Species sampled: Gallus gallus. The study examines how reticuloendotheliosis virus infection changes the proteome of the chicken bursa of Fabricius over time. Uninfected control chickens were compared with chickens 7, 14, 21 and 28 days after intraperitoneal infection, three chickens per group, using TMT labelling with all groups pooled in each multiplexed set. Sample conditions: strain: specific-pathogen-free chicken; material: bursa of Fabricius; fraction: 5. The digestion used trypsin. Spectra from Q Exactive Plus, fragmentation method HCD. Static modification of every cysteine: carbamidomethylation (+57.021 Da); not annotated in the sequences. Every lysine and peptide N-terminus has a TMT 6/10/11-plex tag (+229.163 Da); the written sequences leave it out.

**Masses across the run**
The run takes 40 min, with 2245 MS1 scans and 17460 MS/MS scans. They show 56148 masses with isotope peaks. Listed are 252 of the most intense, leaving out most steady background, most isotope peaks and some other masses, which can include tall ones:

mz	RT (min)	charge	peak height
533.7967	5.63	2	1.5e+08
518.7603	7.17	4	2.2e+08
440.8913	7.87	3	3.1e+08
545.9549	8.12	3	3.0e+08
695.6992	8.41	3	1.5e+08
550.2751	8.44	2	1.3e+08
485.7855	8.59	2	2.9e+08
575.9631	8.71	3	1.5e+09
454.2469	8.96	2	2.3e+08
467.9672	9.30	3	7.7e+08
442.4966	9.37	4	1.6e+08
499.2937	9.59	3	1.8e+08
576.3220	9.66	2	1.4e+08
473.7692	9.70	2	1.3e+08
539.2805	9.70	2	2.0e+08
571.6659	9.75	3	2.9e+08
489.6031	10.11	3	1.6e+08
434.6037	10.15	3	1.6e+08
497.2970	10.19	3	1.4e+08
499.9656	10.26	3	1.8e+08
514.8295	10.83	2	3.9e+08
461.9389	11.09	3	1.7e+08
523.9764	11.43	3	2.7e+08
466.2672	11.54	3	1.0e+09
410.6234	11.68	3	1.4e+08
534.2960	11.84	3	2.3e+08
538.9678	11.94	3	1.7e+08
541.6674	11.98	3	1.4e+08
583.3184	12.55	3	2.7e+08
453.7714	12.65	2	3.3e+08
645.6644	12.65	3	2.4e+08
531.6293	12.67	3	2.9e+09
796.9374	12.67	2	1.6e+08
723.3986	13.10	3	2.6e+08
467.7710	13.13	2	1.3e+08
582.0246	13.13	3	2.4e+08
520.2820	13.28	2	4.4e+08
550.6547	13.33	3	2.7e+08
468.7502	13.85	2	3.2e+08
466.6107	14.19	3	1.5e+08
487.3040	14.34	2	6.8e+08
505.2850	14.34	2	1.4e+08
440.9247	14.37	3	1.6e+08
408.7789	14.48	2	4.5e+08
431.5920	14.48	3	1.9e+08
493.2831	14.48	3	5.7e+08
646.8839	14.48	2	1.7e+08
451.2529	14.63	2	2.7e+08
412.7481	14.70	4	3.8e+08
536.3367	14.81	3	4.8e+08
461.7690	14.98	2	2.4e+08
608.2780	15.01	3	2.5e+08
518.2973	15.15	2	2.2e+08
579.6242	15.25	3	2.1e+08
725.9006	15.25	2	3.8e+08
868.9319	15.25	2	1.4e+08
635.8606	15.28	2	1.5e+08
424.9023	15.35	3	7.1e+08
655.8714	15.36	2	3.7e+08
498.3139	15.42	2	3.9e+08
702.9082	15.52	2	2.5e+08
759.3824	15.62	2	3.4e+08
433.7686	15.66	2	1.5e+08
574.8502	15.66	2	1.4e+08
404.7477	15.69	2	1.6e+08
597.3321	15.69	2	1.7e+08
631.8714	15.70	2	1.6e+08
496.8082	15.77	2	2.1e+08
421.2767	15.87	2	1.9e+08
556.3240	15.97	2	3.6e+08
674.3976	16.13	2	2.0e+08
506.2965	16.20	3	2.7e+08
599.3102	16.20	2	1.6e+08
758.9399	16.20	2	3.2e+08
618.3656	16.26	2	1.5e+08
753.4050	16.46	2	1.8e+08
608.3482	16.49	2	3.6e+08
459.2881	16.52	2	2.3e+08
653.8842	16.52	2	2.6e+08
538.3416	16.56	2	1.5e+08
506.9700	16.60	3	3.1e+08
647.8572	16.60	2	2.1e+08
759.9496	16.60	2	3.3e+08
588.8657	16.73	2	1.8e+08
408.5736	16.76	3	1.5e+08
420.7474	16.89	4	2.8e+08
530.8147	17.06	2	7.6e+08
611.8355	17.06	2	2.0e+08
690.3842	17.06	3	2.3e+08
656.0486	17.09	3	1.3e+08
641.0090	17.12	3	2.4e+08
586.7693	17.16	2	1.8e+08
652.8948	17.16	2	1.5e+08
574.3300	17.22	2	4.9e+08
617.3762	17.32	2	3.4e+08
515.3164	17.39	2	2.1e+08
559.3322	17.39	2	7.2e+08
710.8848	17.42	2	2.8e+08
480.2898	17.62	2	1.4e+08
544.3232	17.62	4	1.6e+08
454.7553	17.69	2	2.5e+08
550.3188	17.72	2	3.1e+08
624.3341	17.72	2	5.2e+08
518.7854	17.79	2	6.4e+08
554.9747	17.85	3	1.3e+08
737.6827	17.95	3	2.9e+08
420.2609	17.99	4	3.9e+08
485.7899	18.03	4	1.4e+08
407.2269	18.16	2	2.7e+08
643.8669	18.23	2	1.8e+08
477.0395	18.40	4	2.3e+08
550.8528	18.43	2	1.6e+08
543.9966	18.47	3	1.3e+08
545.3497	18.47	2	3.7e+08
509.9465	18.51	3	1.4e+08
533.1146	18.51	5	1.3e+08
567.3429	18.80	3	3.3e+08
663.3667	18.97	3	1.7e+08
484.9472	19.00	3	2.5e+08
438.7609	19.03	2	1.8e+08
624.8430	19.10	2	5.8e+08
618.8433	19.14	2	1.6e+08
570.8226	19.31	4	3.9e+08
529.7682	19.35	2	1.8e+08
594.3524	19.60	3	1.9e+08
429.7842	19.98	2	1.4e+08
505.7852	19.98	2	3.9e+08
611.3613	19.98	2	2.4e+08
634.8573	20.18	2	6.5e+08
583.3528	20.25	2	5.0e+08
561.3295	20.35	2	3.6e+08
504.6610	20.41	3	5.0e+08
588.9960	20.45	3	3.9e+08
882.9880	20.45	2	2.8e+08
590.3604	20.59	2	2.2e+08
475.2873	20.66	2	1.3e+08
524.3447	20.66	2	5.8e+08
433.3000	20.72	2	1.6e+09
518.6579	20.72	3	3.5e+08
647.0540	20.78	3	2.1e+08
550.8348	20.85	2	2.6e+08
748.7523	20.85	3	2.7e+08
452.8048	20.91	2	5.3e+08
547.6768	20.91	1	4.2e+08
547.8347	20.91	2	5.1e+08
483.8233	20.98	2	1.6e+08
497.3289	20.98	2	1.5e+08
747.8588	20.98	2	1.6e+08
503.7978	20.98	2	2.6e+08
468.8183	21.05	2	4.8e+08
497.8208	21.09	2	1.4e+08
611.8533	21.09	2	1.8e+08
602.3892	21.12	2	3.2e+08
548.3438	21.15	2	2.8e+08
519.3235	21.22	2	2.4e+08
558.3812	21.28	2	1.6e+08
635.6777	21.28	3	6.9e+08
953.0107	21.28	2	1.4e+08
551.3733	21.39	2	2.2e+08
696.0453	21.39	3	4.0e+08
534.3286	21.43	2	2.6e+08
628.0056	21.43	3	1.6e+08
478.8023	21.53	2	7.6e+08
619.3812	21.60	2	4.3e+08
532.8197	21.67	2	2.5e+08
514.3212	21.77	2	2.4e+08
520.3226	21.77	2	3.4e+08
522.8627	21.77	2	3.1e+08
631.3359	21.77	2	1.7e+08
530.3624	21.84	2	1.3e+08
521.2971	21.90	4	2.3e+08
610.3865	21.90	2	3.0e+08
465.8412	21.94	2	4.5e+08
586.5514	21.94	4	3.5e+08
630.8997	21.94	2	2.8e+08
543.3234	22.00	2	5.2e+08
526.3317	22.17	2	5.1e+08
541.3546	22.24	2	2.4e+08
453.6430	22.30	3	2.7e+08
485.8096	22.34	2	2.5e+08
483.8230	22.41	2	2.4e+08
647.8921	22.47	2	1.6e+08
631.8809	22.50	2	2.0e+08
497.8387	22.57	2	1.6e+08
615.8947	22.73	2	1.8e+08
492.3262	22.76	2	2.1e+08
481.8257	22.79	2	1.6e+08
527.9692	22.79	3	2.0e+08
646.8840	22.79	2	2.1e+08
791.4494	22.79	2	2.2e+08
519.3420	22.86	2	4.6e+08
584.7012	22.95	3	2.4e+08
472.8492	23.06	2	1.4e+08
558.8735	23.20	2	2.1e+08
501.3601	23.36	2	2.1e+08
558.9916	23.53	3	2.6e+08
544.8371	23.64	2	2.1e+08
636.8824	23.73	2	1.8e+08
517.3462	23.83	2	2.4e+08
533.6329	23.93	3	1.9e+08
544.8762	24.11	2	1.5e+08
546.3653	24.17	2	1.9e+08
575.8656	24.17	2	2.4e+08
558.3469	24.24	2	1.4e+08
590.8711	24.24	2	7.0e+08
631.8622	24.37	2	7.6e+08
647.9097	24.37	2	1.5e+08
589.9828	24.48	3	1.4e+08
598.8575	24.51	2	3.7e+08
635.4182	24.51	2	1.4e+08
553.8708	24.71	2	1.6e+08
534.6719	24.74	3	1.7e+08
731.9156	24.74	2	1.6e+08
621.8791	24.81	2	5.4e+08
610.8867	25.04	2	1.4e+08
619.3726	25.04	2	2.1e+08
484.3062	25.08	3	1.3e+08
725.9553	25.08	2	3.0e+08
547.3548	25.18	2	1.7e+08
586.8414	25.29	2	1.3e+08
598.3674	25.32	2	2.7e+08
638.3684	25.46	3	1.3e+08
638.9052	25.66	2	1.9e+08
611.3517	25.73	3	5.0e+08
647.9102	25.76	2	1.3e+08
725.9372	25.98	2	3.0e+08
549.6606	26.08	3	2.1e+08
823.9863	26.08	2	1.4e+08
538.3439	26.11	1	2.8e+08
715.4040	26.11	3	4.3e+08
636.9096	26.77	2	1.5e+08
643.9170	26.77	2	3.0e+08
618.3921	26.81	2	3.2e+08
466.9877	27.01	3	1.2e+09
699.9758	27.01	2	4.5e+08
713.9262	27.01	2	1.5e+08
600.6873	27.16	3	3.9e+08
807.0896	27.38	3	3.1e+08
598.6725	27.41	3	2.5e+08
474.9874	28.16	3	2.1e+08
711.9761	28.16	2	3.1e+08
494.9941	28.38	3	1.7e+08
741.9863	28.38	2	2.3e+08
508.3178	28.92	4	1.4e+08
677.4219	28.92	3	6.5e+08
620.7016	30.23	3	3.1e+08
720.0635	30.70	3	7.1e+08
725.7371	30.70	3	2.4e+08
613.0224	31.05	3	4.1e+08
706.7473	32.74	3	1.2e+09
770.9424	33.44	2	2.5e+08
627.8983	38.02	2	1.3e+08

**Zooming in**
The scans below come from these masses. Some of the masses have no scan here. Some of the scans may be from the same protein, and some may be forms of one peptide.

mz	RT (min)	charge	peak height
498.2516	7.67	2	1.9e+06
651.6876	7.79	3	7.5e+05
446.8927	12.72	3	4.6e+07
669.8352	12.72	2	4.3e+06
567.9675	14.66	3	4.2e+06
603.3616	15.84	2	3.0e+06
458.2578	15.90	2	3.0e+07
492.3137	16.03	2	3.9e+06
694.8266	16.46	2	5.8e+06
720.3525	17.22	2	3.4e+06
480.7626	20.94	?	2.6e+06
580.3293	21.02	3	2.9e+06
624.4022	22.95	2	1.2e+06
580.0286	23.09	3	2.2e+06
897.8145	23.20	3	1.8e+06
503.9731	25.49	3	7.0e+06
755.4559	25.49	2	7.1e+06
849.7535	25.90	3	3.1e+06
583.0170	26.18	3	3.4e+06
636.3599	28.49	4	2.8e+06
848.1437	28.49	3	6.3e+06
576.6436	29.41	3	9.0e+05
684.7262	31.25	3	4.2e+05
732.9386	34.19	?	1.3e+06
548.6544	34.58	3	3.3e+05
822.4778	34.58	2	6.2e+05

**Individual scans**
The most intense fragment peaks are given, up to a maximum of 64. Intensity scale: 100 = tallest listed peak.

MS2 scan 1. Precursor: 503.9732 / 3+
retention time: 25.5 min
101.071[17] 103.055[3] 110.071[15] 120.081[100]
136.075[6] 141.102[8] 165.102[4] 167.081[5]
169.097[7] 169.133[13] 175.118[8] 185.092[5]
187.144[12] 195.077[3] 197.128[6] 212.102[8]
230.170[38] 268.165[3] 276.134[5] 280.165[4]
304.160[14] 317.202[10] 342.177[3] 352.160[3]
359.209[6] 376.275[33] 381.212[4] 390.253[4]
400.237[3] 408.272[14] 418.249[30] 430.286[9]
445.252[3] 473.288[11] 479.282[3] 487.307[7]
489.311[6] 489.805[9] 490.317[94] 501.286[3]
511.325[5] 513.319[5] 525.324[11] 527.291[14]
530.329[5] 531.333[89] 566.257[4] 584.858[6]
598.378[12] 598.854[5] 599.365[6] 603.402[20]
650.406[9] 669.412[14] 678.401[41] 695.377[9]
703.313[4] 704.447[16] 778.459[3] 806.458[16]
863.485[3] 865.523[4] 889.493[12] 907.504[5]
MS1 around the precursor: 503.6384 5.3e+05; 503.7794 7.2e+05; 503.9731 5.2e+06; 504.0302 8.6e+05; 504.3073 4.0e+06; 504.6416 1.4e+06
Annotation:
y1 +K	376.275
y2 +N	490.317
y3 +I	603.402
y4 +T	704.447
b1 +S	317.202
b2 +T	418.249
b3 +L	531.333
b4 +F	678.401
b5 +Q	806.458
b6 +T	907.504
y2-NH3	473.288
b2-H2O	400.237
b3-H2O	513.319
b6-H2O	889.493
a2	390.253
a4	650.406
a5	778.459
int FQ	276.134
immonium Q	101.071
immonium F	120.081
cleaved tag	230.170
Possible sequences:
  STLFQTINK (99%)
Protein: Monocarboxylate transporter 1 (A0A8V0ZSH6)

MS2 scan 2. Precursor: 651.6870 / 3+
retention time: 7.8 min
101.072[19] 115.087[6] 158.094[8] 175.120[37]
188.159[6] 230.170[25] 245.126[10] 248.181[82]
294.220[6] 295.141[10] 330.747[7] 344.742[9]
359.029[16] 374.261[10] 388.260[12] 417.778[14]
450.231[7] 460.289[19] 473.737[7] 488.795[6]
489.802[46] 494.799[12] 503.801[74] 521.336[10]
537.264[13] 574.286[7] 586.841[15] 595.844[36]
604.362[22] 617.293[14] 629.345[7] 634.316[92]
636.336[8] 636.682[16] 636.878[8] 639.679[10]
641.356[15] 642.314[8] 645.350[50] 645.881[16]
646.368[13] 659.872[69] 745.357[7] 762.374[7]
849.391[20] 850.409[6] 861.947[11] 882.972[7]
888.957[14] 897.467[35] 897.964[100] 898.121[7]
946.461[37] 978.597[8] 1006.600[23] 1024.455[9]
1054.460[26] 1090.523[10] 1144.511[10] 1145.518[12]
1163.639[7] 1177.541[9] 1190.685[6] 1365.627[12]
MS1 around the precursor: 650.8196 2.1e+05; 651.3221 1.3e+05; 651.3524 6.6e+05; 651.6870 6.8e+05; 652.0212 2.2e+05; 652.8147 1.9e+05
Annotation:
y1 +R	175.120
y4 +TSS	450.231
y5 +S	537.264
y6 +P	634.316
y7 +Q	762.374
y9 +PS	946.461
y9++	473.737
y11 +GS	1090.523
y12 +S	1177.541
y14 +TS	1365.627
b1++ +K	294.220
b2++ +T	344.742
b3++ +S	388.260
b5++ +SG	460.289
b6 +S	1006.600
b6++	503.801
b8 +PS	1190.685
b8++	595.844
b9++ +Q	659.872
y1-NH3	158.094
y2-NH3	245.126
y6-NH3	617.293
y7-NH3	745.357
b6-H2O++	494.799
b8-H2O++	586.841
a6	978.597
precursor-H2O+++	645.350
immonium Q	101.072
cleaved tag	230.170
Possible sequences:
  KTSSGSPSQPSTSSR selected as M+1 (99%)
Protein: E3 ubiquitin-protein ligase UHRF (UHRF2, A0A8V0YPN2)

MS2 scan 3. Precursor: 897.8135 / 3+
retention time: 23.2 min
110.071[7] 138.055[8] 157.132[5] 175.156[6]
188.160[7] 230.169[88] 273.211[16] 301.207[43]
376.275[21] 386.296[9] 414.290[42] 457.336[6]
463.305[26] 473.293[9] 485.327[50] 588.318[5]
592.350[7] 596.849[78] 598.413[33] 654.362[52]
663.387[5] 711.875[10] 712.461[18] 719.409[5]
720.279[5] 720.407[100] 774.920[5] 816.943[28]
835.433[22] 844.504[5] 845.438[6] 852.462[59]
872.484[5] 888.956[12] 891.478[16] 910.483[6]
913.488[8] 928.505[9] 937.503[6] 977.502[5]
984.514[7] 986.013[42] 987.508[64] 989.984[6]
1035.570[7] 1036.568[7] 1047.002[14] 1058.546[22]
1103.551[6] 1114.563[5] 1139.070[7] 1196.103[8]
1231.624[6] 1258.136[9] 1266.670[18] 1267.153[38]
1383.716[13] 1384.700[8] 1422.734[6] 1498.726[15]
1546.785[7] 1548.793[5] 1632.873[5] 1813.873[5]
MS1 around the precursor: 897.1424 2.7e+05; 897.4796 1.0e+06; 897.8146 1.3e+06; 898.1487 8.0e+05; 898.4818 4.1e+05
Annotation:
y1 +K	376.275
y2 +S	463.305
y3 +E	592.350
y4 +A	663.387
y5 +G	720.407
y6 +N(+0.98)	835.433
y7++ +K	596.849
y8++ +D	654.362
y9 +D	1422.734
y9++	711.875
y11 +PL	1632.873
y11++	816.943
y12++ +A	852.462
y14++ +CD	989.984
y15++ +N	1047.002
y16++ +L	1103.551
y17++ +A	1139.070
b1 +A	301.207
b2 +L	414.290
b3 +A	485.327
b4 +L	598.413
b6 +NC	872.484
b7 +D	987.508
b8 +A	1058.546
b11 +PLD	1383.716
b12 +D	1498.726
b13++ +K	928.505
b14++ +N(+0.98)	986.013
b17++ +GAE	1114.563
b14-NH3++	977.502
a1	273.211
a2	386.296
a3	457.336
precursor-H2O+++	891.478
int DK	473.293
int DDK	588.318
cleaved tag	230.169
Possible sequences:
  ALALNCDAPLDDKN(+0.98)GAESK selected as M+1 (90%)
Protein: E3 ubiquitin-protein ligase UHRF (UHRF2, A0A8V0YPN2)

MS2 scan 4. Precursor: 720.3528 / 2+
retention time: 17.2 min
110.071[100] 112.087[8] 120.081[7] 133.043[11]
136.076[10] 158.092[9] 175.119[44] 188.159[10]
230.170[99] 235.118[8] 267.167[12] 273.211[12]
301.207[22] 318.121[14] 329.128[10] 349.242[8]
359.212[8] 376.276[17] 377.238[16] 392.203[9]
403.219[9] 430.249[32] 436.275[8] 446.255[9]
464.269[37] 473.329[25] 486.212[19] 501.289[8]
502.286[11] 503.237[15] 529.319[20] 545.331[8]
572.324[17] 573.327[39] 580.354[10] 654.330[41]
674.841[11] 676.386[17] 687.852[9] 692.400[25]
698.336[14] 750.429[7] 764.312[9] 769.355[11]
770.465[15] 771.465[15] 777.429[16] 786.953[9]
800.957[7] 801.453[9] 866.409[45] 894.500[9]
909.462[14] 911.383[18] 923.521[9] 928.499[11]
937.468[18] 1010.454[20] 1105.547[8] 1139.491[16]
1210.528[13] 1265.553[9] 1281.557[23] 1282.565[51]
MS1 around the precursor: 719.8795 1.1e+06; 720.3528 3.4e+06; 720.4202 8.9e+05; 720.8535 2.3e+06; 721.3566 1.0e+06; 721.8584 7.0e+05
Annotation:
y1 +R	175.119
y4 +PAC	503.237
y6 +TC	764.312
y7 +F	911.383
y8 +V	1010.454
y9 +E	1139.491
b1 +A	301.207
b2 +E	430.249
b3 +V	529.319
b4 +F	676.386
b5 +T	777.429
b6 +C	937.468
b8 +PA	1105.547
y1-NH3	158.092
y2-NH3	318.121
y4-NH3	486.212
a1	273.211
a6	909.462
int CPA	329.128
immonium R-NH3	112.087
immonium F	120.081
immonium C(cam)	133.043
cleaved tag	230.170
Possible sequences:
  AEVFTCPACR (99%)
Protein: E3 ubiquitin-protein ligase UHRF (UHRF2, A0A8V0YPN2)

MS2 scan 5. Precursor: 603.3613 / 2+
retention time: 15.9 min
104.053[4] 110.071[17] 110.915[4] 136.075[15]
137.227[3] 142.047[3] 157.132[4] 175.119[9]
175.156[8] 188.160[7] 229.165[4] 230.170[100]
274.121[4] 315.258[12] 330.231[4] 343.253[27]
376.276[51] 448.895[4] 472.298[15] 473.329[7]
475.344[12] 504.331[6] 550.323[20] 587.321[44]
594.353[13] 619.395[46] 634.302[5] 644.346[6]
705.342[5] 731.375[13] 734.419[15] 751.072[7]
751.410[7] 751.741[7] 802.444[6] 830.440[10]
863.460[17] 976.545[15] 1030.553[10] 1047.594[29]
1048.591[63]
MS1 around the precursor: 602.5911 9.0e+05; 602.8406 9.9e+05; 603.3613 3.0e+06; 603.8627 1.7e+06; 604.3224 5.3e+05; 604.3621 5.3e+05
Annotation:
y1 +K	376.276
y2 +V	475.344
y4 +GS	619.395
y5 +D	734.419
y6 +E	863.460
b1 +L	343.253
b2 +E	472.298
b3 +D	587.321
b4 +G	644.346
b5 +S	731.375
b6 +V	830.440
a1	315.258
a6	802.444
precursor-H2O++	594.353
cleaved tag	230.170
Possible sequences:
  LEDGSVK (99%)
Protein: Protein-L-isoaspartate(D-aspartate) O-methyltransferase (PCMT1, Q5F3N1)

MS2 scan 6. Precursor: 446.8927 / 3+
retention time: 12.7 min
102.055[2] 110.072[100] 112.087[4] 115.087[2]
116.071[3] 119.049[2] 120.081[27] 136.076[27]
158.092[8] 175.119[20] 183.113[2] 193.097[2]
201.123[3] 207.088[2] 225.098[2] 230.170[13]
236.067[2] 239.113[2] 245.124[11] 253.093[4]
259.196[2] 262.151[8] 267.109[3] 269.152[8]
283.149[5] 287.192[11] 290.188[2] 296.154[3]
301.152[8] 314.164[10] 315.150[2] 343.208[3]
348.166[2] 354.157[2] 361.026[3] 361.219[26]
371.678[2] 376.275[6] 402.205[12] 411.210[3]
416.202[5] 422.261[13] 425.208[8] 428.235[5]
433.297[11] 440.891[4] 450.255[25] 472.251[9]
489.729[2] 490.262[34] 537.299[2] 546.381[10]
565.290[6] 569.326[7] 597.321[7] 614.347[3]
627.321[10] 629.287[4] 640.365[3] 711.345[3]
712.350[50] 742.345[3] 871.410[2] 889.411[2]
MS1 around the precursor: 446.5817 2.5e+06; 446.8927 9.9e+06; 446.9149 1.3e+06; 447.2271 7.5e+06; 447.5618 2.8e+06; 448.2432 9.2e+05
Annotation:
y1 +R	175.119
y2 +S	262.151
y3 +V	361.219
y4 +E	490.262
y5 +H	627.321
y5++	314.164
y6 +D	742.345
y6++	371.678
y7 +F	889.411
b1 +G	287.192
b2 +Y	450.255
b3 +F	597.321
b4 +D	712.350
b5++ +H	425.208
b6++ +E	489.729
y1-NH3	158.092
y2-NH3	245.124
y3-H2O	343.208
y4-H2O	472.251
y7-H2O	871.410
b5-H2O++	416.202
a1	259.196
a2	422.261
a3	569.326
precursor-H2O+++	440.891
int DH-CO	225.098
int HE-CO	239.113
int DH	253.093
int HE	267.109
immonium E	102.055
immonium H	110.072
immonium R-NH3	112.087
immonium F	120.081
immonium Y	136.076
cleaved tag	230.170
Possible sequences:
  GYFDHEVSR (99%)
Protein: Epiplakin 1 (LOC121109863, A0A8V0XU44)

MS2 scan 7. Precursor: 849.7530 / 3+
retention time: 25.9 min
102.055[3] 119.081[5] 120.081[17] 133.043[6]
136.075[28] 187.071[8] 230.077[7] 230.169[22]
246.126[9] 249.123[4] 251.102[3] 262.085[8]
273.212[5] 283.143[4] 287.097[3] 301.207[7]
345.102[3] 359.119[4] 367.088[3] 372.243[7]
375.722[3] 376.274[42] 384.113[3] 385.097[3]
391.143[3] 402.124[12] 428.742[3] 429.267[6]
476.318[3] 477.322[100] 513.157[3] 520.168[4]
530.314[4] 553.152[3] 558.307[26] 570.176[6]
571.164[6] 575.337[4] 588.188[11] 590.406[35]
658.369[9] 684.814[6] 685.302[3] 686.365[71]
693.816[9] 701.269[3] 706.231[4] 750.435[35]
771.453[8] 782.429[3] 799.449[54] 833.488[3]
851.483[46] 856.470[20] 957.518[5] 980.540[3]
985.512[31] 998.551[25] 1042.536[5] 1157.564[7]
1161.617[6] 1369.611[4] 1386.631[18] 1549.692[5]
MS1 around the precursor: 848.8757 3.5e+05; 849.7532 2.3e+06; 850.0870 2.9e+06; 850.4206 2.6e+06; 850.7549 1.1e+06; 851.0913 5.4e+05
Annotation:
y1 +K	376.274
y2 +T	477.322
y3 +I	590.406
y4 +C	750.435
y4++	375.722
y5 +T	851.483
y6 +F	998.551
y7 +Y	1161.617
b1 +A	301.207
b2 +A	372.243
b3 +G	429.267
b4 +E	558.307
b5 +Q	686.365
b6 +I	799.449
b7 +G	856.470
b8 +E	985.512
b9 +G	1042.536
b10 +D	1157.564
b12 +ND	1386.631
b13 +Y	1549.692
y6-H2O	980.540
b6-NH3	782.429
b12-NH3	1369.611
a1	273.212
a4	530.314
a5	658.369
a6	771.453
a8	957.518
int GE	187.071
int DN	230.077
int FT	249.123
int TC	262.085
int GDN	287.097
int DND	345.102
int GEGD	359.119
int GDND	402.124
immonium E	102.055
immonium F	120.081
immonium C(cam)	133.043
immonium Y	136.075
cleaved tag	230.169
Possible sequences:
  AAGEQIGEGDNDYFTCITK (99%)
Protein: DnaJ homolog subfamily C member 2 (DNAJC2, A0A8V0Y6K2)

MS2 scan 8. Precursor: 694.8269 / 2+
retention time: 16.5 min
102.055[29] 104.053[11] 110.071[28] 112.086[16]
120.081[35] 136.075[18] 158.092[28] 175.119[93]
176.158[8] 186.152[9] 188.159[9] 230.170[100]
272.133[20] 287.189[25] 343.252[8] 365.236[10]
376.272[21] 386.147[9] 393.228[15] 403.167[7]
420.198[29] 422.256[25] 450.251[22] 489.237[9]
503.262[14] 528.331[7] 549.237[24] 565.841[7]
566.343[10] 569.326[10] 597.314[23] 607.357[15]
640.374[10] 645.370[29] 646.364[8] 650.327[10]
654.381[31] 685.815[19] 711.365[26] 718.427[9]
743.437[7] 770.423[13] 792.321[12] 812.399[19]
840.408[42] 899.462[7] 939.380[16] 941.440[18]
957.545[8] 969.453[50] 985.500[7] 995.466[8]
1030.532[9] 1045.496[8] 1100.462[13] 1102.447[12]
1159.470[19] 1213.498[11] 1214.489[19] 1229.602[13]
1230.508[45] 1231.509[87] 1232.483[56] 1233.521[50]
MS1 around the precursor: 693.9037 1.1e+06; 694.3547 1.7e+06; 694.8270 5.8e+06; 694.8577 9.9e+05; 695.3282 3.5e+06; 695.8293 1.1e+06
Annotation:
y1 +R	175.119
y3 +MN	420.198
y4 +E	549.237
y6 +NE	792.321
y7 +F	939.380
y8 +Y	1102.447
b1 +G	287.189
b2 +Y	450.251
b3 +F	597.314
b4 +N	711.365
b5 +E	840.408
b6 +E	969.453
b7 +M	1100.462
y1-NH3	158.092
y2-NH3	272.133
y3-NH3	403.167
a2	422.256
a3	569.326
precursor-H2O++	685.815
immonium E	102.055
immonium M	104.053
immonium R-NH3	112.086
immonium F	120.081
immonium Y	136.075
cleaved tag	230.170
Possible sequences:
  GYFNEEMNR (99%)
Protein: Epiplakin 1 (LOC121109863, A0A8V0XU44)

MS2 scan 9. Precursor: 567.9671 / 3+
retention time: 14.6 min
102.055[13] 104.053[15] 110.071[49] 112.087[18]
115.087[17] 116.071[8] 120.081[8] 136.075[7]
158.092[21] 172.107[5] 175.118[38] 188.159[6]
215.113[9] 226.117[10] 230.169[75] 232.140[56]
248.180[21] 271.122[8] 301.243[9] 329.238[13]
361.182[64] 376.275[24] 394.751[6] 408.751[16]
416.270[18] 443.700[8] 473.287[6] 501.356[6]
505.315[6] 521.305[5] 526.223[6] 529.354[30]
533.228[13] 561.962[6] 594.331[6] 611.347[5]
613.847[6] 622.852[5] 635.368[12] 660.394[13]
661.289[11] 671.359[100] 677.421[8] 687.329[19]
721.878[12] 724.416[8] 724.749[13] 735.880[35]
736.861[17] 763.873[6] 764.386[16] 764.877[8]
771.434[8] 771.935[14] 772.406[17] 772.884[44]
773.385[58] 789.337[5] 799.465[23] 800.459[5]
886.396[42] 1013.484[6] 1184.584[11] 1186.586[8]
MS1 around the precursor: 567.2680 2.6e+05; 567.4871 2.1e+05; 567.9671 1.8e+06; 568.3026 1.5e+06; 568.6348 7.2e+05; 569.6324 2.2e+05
Annotation:
y1 +R	175.118
y2 +G	232.140
y3 +E	361.182
y5 +GD	533.228
y6 +Q	661.289
y8 +PQ	886.396
y8++	443.700
y12++	687.329
b1 +V	329.238
b2 +S	416.270
b3 +L	529.354
b4 +M	660.394
b5++ +R	408.751
b7++ +PQ	521.305
b9++ +QG	613.847
b10++ +D	671.359
b11++ +E	735.880
b12++ +G	764.386
y1-NH3	158.092
y2-NH3	215.113
b5-NH3	799.465
a1	301.243
a3	501.356
precursor-H2O+++	561.962
int PQ	226.117
int PQQGD	526.223
immonium E	102.055
immonium M	104.053
immonium R-NH3	112.087
cleaved tag	230.169
Possible sequences:
  VSLMRPQQGDEGR (99%)
Protein: Anthrax toxin receptor (ANTXR2, A0A8V0XIC1)

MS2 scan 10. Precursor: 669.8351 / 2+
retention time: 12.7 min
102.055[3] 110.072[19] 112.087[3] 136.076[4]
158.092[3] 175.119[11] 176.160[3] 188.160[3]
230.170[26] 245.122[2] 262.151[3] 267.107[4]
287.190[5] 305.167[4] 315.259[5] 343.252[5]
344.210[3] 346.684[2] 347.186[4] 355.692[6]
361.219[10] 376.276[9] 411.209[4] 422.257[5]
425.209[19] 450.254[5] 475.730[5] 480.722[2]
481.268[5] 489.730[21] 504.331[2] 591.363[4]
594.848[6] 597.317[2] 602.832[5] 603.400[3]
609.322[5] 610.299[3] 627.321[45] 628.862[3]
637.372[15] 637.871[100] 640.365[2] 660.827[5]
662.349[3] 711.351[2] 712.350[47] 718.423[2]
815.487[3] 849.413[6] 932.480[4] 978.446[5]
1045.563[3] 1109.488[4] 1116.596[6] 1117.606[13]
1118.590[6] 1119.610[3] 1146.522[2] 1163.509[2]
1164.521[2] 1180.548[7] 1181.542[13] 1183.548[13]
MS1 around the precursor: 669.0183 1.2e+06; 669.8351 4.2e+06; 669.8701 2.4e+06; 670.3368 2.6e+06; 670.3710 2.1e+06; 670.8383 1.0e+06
The same neutral mass as scan 6, at another charge and at about the same time. Shared peaks include scan 6's b3, b4, b5++, b6++, y1, y2, y3 and y5.
Annotation:
y1 +R	175.119
y2 +S	262.151
y3 +V	361.219
y5 +HE	627.321
b1 +G	287.190
b2 +Y	450.254
b3 +F	597.317
b4 +D	712.350
b5 +H	849.413
b5++	425.209
b6 +E	978.446
b6++	489.730
y1-NH3	158.092
y2-NH3	245.122
y5-NH3	610.299
b6-H2O++	480.722
a2	422.257
precursor-H2O++	660.827
int HE	267.107
immonium E	102.055
immonium H	110.072
immonium R-NH3	112.087
immonium Y	136.076
cleaved tag	230.170
Possible sequences:
  GYFDHEVSR (99%)
Protein: Epiplakin 1 (LOC121109863, A0A8V0XU44)

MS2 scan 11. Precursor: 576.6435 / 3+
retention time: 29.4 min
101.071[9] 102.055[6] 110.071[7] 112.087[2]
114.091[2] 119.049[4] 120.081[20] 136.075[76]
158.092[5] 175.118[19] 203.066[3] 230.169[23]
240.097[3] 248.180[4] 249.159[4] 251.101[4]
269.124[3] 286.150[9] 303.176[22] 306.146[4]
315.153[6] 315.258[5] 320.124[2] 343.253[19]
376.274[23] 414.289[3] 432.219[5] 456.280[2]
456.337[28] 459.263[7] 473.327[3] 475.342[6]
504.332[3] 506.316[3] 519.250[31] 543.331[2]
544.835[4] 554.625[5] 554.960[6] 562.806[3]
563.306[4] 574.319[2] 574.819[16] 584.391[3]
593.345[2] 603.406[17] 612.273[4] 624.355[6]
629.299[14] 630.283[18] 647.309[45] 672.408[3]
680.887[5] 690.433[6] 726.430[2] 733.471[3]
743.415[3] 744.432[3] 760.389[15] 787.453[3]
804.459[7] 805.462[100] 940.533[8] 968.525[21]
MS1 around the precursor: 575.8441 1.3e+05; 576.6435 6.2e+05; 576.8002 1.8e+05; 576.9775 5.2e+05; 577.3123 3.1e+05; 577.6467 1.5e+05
Annotation:
y1 +R	175.118
y2 +Q	303.176
y3 +E	432.219
y4 +S	519.250
y5 +Q	647.309
y6 +I	760.389
b1 +L	343.253
b2 +L	456.337
b3 +F	603.406
b4 +S	690.433
b5 +D	805.462
b6 +Y	968.525
y1-NH3	158.092
y2-NH3	286.150
y5-H2O	629.299
y5-NH3	630.283
y5-H2O++	315.153
b5-H2O	787.453
a1	315.258
a6	940.533
int SD	203.066
immonium Q	101.071
immonium E	102.055
immonium R-NH3	112.087
immonium F	120.081
immonium Y	136.075
cleaved tag	230.169
Possible sequences:
  LLFSDYIQSEQR (99%)
Protein: Epiplakin 1 (LOC121109863, A0A8V0XU44)

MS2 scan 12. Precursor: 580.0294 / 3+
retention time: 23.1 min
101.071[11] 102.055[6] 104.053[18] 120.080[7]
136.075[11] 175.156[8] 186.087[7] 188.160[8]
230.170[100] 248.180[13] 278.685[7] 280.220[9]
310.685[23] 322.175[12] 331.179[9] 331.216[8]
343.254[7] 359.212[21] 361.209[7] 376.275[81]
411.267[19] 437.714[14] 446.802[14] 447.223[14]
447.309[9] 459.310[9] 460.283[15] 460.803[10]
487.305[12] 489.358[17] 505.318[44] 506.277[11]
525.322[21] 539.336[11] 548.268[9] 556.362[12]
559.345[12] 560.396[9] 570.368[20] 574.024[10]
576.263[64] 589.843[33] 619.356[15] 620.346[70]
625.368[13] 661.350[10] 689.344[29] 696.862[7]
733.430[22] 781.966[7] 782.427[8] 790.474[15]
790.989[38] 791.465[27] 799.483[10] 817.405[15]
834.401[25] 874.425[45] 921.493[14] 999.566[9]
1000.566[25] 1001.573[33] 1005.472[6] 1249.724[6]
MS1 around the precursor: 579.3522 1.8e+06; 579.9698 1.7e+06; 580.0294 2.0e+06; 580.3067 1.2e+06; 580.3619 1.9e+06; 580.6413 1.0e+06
Annotation:
y1 +K	376.275
y2 +L	489.358
y3 +A	560.396
b3++ +KFS	411.267
b4++ +V	460.803
b5++ +E	525.322
b6++ +E	589.843
b7 +A	1249.724
b7++	625.368
precursor-H2O+++	574.024
immonium E	102.055
immonium F	120.080
cleaved tag	230.170
Possible sequences:
  KFSVEEALK (99%)
Protein: Epiplakin 1 (LOC121109863, A0A8V0XU44)

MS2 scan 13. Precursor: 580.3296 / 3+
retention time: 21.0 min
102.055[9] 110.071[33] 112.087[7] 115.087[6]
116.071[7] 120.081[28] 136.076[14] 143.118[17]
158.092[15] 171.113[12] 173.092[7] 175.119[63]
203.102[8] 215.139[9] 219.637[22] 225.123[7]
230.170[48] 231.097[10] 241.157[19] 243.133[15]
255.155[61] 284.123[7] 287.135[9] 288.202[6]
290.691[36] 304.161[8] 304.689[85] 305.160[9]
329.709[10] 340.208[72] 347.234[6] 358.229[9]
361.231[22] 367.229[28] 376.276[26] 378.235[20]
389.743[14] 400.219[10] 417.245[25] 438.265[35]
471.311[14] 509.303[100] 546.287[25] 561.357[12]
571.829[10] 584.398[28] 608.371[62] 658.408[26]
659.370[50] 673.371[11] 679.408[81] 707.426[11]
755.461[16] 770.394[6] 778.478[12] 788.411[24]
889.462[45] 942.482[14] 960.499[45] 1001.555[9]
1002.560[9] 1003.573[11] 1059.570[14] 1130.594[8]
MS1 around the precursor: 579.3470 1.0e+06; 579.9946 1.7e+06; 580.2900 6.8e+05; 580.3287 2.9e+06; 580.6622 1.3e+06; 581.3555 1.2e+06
Annotation:
y1 +R	175.119
y2 +E	304.161
y3 +L	417.245
y4 +E	546.287
y5 +L	659.370
y6 +E	788.411
y7 +T	889.462
y8 +A	960.499
y9 +V	1059.570
y10 +A	1130.594
b1 +H	367.229
b2 +A	438.265
b2++	219.637
b3 +A	509.303
b3++	255.155
b4 +V	608.371
b4++	304.689
b5 +A	679.408
b5++	340.208
b6 +V	778.478
b6++	389.743
y1-NH3	158.092
y2-NH3	287.135
y3-NH3	400.219
y8-H2O	942.482
int AV-CO	143.118
int AV	171.113
int AT	173.092
int TE-CO	203.102
int EL-CO	215.139
int EL-H2O	225.123
int TE	231.097
int EL	243.133
immonium E	102.055
immonium H	110.071
immonium R-NH3	112.087
cleaved tag	230.170
Possible sequences:
  HAAVAVATELELER selected as M+1 (99%)
Protein: Epiplakin 1 (LOC121109863, A0A8V0XU44)

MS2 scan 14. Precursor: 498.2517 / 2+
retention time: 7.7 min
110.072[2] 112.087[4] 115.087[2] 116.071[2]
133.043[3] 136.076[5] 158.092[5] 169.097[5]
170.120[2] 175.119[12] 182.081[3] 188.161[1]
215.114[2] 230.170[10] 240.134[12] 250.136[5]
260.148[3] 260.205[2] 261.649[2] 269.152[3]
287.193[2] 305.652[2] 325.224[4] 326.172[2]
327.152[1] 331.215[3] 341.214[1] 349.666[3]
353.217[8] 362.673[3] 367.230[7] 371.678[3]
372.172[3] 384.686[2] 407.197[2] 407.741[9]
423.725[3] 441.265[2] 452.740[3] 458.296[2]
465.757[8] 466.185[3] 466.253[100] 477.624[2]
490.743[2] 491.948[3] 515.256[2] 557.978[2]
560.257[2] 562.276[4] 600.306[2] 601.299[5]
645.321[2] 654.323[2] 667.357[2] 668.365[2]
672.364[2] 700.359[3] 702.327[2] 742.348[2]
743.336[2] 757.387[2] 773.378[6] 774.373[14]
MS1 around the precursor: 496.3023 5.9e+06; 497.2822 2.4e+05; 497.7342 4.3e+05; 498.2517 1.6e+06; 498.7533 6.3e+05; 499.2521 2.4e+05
Annotation:
y1 +R	175.119
y3 +VG	331.215
y5 +AC	562.276
b1 +G	287.193
y1-NH3	158.092
y2-NH3	215.114
b3-CH4SO	441.265
b4-CH4SO	601.299
b6-CH4SO	757.387
precursor-CH4SO++	466.253
immonium R-NH3	112.087
immonium C(cam)	133.043
cleaved tag	230.170
Possible sequences:
  GM(+15.99)ACVGR (90%)
Protein: E3 ubiquitin-protein ligase UHRF (UHRF2, A0A8V0YPN2)

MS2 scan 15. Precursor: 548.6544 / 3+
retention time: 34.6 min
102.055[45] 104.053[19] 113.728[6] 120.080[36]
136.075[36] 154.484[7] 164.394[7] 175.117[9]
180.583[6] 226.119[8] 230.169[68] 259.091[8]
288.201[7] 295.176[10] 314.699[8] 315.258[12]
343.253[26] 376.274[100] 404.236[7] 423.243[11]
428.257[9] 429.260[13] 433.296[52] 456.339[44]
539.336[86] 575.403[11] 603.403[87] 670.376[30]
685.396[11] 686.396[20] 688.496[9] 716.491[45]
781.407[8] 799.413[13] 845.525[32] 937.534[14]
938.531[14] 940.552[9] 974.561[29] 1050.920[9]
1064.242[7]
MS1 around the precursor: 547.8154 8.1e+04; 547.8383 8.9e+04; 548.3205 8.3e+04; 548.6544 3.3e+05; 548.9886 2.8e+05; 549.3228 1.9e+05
Annotation:
y1 +K	376.274
y2 +Y	539.336
y3 +M	670.376
y4 +E	799.413
b1 +I	343.253
b2 +L	456.339
b3 +F	603.403
b4 +I	716.491
b5 +E	845.525
b6 +E	974.561
y4-H2O	781.407
a1	315.258
a3	575.403
a4	688.496
int EE	259.091
immonium E	102.055
immonium M	104.053
immonium F	120.080
immonium Y	136.075
cleaved tag	230.169
Possible sequences:
  ILFIEEMYK (99%)
Protein: E3 ubiquitin-protein ligase UHRF (UHRF2, A0A8V0YPN2)

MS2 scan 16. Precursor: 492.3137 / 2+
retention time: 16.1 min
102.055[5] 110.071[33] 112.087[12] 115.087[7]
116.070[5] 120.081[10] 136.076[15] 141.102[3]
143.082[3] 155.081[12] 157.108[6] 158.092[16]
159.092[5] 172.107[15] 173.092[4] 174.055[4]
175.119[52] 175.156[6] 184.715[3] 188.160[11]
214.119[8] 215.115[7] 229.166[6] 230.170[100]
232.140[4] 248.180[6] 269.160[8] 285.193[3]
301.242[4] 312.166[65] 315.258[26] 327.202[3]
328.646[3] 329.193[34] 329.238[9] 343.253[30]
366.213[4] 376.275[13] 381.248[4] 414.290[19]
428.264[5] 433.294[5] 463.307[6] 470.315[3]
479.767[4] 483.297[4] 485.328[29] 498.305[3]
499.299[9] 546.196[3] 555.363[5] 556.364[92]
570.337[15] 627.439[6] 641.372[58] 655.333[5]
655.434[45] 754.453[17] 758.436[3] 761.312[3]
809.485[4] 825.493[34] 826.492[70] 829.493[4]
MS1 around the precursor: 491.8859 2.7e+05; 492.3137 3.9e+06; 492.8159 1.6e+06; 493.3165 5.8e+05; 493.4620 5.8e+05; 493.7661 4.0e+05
Annotation:
y1 +R	175.119
y2 +G	232.140
y3 +P	329.193
y4 +V	428.264
y5 +A	499.299
y6 +A	570.337
y7 +A	641.372
b1 +I	343.253
b2 +A	414.290
b3 +A	485.328
b4 +A	556.364
b5 +V	655.434
y1-H2O	157.108
y1-NH3	158.092
y2-NH3	215.115
y3-NH3	312.166
a1	315.258
a5	627.439
int AA-CO	115.087
int AA	143.082
int PG	155.081
int AAA	214.119
immonium R-NH3	112.087
cleaved tag	230.170
Possible sequences:
  IAAAVPGR (99%)
Protein: DnaJ homolog subfamily C member 2 (DNAJC2, A0A8V0Y6K2)

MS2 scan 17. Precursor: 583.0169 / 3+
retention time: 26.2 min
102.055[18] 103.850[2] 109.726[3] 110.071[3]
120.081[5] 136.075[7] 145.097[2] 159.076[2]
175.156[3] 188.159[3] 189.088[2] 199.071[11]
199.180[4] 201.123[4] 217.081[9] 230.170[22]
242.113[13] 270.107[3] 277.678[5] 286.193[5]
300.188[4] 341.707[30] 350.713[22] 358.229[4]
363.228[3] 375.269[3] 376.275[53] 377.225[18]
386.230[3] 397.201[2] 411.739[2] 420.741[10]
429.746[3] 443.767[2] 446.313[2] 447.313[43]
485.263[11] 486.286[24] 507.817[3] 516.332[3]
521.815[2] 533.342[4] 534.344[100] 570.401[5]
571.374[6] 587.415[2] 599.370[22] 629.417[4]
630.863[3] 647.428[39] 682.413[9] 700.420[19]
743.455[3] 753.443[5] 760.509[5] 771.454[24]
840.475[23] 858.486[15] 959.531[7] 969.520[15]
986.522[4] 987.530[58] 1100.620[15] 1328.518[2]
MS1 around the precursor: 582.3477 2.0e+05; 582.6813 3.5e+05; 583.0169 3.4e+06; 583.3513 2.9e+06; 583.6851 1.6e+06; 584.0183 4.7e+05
Annotation:
y1 +K	376.275
y2 +A	447.313
y3 +S	534.344
y4 +L	647.428
y5 +L	760.509
b1 +Q	358.229
b2 +Q	486.286
b3 +I	599.370
b4 +T	700.420
b5 +A	771.454
b6 +S	858.486
b7 +E	987.530
b8 +L	1100.620
y3-H2O	516.332
y4-H2O	629.417
b4-H2O	682.413
b5-H2O	753.443
b6-H2O	840.475
b7-H2O	969.520
a3	571.374
a5	743.455
a7	959.531
int AS	159.076
int SE-CO	189.088
int SE-H2O	199.071
int LS	201.123
int SE	217.081
immonium E	102.055
cleaved tag	230.170
Possible sequences:
  QQITASELLSAK (99%)
Protein: Epiplakin 1 (LOC121109863, A0A8V0XU44)

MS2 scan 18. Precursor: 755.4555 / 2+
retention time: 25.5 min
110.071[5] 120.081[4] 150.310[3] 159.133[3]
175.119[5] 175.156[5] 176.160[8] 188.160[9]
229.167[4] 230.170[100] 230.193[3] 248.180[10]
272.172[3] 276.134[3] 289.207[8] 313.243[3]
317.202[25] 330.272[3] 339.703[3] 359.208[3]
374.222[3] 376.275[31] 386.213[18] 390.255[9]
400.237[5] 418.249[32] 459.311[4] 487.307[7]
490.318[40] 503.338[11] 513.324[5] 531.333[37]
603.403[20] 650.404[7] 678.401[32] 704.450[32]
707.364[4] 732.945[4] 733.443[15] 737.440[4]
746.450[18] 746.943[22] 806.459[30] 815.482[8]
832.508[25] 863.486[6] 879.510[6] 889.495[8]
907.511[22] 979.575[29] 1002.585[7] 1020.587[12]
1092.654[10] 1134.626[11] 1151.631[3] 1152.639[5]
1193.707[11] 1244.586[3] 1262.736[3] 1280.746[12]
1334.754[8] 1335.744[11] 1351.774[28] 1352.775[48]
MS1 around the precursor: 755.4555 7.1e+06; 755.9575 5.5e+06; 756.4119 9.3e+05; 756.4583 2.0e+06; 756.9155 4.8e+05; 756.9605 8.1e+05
The same neutral mass as scan 1, at another charge and at about the same time. Recurring here: scan 1's b3, b4, b5, b6, y1, y2, y3 and y4.
Annotation:
y1 +K	376.275
y2 +N	490.318
y3 +I	603.403
y4 +T	704.450
y5 +Q	832.508
y6 +F	979.575
y7 +L	1092.654
y8 +T	1193.707
b1 +S	317.202
b2 +T	418.249
b3 +L	531.333
b4 +F	678.401
b5 +Q	806.459
b6 +T	907.511
b7 +I	1020.587
b8 +N	1134.626
y5-NH3	815.482
b2-H2O	400.237
b3-H2O	513.324
b6-H2O	889.495
b7-H2O	1002.585
a1	289.207
a2	390.255
a3	503.338
a4	650.404
a6	879.510
precursor-H2O++	746.450
precursor-NH3++	746.943
int FQ	276.134
immonium F	120.081
cleaved tag	230.170
Possible sequences:
  STLFQTINK (99%)
Protein: Monocarboxylate transporter 1 (A0A8V0ZSH6)

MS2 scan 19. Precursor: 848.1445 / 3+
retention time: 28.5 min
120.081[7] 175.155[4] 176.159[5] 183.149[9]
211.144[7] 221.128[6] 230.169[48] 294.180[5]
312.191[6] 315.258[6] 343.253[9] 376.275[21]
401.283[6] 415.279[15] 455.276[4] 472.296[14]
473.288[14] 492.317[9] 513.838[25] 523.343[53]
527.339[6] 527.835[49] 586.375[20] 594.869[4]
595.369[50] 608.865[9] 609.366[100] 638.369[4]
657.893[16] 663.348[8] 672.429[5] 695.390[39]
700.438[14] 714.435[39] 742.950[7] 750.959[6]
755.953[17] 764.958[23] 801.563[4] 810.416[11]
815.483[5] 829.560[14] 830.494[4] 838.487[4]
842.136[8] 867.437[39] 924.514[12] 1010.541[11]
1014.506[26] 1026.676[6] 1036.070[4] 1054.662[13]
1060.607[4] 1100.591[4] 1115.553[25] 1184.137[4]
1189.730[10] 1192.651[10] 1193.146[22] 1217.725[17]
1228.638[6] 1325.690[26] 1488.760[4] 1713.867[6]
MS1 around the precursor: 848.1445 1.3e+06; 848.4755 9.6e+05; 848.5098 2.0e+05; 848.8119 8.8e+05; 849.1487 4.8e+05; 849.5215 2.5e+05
Annotation:
y1 +K	376.275
y2 +F	523.343
y3 +D	638.369
y4 +G	695.390
y5 +D	810.416
y6 +G	867.437
y7 +F	1014.506
y8 +T	1115.553
y9 +L	1228.638
y10 +P	1325.690
y10++	663.348
y11 +Y	1488.760
y14 +PGA	1713.867
y15++ +K	1036.070
y16++ +E	1100.591
b1 +I	343.253
b2 +E	472.296
b3++ +K	415.279
b5++ +PG	492.317
b6 +A	1054.662
b6++	527.835
b7 +Y	1217.725
b7++	609.366
b8++ +P	657.893
b9++ +L	714.435
b10++ +T	764.958
b11++ +F	838.487
b13++ +GD	924.514
b15++ +GD	1010.541
b10-H2O++	755.953
a1	315.258
a3	801.563
a7	1189.730
precursor-H2O+++	842.136
int PL-CO	183.149
int PL	211.144
int PLT-H2O	294.180
int PLT	312.191
immonium F	120.081
cleaved tag	230.169
Possible sequences:
  IEKPGAYPLTFGDGDFK (99%)
Protein: E3 ubiquitin-protein ligase UHRF (UHRF2, A0A8V0YPN2)

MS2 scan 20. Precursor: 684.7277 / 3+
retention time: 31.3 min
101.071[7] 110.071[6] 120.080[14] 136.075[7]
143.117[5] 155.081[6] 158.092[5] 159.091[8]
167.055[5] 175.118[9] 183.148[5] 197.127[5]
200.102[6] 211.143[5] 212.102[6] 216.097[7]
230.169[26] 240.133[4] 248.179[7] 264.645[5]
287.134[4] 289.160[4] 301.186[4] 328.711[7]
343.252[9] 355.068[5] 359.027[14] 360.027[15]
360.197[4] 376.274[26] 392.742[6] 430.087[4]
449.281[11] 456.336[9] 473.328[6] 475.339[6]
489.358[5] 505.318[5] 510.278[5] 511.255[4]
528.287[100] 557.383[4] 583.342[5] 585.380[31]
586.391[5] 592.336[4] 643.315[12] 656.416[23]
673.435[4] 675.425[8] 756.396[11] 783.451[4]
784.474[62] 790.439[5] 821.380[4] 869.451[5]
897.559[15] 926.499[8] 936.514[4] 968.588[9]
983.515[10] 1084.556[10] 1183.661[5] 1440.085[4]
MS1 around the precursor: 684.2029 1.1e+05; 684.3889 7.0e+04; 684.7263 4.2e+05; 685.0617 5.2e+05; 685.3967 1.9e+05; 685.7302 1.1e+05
Annotation:
y1 +R	175.118
y3 +GG	289.160
y4 +A	360.197
y6 +PA	528.287
y6++	264.645
y7 +D	643.315
y8 +I	756.396
y10 +GL	926.499
y11 +G	983.515
y12 +T	1084.556
b1 +L	343.252
b2 +L	456.336
b3 +E	585.380
b4 +A	656.416
b5 +Q	784.474
b6 +L	897.559
b7 +A	968.588
y1-NH3	158.092
y6-NH3	511.255
a3	557.383
int AQ	200.102
int TGG	216.097
int PAA	240.133
int ATGG	287.134
immonium Q	101.071
cleaved tag	230.169
Possible sequences:
  LLEAQLATGGLIDPAAGGR (99%)
Protein: Epiplakin 1 (LOC121109863, A0A8V0XU44)

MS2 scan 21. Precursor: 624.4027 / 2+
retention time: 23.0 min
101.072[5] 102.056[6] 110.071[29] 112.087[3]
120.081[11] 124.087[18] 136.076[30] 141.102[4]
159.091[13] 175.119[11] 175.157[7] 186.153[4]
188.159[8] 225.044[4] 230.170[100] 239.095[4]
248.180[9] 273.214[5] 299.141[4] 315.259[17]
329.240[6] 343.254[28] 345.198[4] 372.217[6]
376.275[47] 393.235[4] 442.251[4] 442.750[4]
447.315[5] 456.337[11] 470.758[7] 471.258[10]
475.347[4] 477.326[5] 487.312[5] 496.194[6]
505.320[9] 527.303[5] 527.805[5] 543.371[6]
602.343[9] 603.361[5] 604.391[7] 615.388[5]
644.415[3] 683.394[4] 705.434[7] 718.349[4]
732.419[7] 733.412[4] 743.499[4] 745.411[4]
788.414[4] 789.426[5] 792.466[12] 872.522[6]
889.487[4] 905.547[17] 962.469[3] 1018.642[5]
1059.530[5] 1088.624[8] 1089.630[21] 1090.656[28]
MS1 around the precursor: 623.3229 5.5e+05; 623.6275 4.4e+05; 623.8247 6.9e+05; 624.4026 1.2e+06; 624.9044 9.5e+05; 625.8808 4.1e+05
Annotation:
y1 +K	376.275
y2 +E	505.320
y3 +V	604.391
y4 +T	705.434
y5 +S	792.466
y6 +L	905.547
b1 +I	343.254
b2 +L	456.337
b3 +S	543.371
b4 +T	644.415
b6 +VE	872.522
y2-H2O	487.312
a1	315.259
precursor-H2O++	615.388
immonium E	102.056
cleaved tag	230.170
Possible sequences:
  ILSTVEK (90%)
Protein: Neurobeachin-like protein 2 (NBEAL1, A0A8V0ZGM1)

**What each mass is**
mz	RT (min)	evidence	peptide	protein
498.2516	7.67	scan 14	GM(+15.99)ACVGR	UHRF2
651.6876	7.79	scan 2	KTSSGSPSQPSTSSR selected as M+1	UHRF2
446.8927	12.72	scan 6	GYFDHEVSR	Epiplakin 1 (A0A8V0XU44)
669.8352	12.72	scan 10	GYFDHEVSR	Epiplakin 1 (A0A8V0XU44)
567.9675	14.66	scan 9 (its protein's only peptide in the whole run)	VSLMRPQQGDEGR	ANTXR2 (rests on one peptide)
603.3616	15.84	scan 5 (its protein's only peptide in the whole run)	LEDGSVK	PCMT1 (rests on one peptide)
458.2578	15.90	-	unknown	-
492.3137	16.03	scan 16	IAAAVPGR	DNAJC2
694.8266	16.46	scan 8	GYFNEEMNR	Epiplakin 1 (A0A8V0XU44)
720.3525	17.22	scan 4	AEVFTCPACR	UHRF2
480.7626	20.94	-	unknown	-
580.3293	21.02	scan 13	HAAVAVATELELER selected as M+1	Epiplakin 1 (A0A8V0XU44)
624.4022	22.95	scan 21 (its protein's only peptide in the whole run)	ILSTVEK	NBEAL1 (rests on one peptide)
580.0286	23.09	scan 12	KFSVEEALK	Epiplakin 1 (A0A8V0XU44)
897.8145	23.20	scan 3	ALALNCDAPLDDKN(+0.98)GAESK selected as M+1	UHRF2
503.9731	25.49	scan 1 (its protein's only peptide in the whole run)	STLFQTINK	Monocarboxylate transporter 1 (A0A8V0ZSH6) (rests on one peptide)
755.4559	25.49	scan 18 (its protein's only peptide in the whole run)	STLFQTINK	Monocarboxylate transporter 1 (A0A8V0ZSH6) (rests on one peptide)
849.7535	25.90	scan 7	AAGEQIGEGDNDYFTCITK	DNAJC2
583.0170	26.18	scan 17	QQITASELLSAK	Epiplakin 1 (A0A8V0XU44)
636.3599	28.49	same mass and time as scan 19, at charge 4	IEKPGAYPLTFGDGDFK	UHRF2
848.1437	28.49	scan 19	IEKPGAYPLTFGDGDFK	UHRF2
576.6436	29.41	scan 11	LLFSDYIQSEQR	Epiplakin 1 (A0A8V0XU44)
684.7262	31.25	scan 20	LLEAQLATGGLIDPAAGGR	Epiplakin 1 (A0A8V0XU44)
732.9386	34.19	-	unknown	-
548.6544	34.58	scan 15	ILFIEEMYK	UHRF2
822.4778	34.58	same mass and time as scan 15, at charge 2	ILFIEEMYK	UHRF2

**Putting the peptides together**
- Scans 2, 3, 4, 14, 15 and 19: 6 peptides of E3 ubiquitin-protein ligase UHRF (UHRF2, A0A8V0YPN2). These scans cover residues 106-120, 303-328, 433-439, 540-558 and 777-786 of its 816 residues.
- Scans 6, 8, 10, 11, 12, 13, 17 and 20: 7 peptides of Epiplakin 1 (LOC121109863, A0A8V0XU44). These scans cover residues 196-214, 557-568, 1669-1677, 1755-1763, 2226-2237, 2413-2421 and 2579-2592 of its 3373 residues.
- Scans 7 and 16: 2 peptides of DnaJ homolog subfamily C member 2 (DNAJC2, A0A8V0Y6K2). These scans cover residues 136-154 and 591-598 of its 632 residues.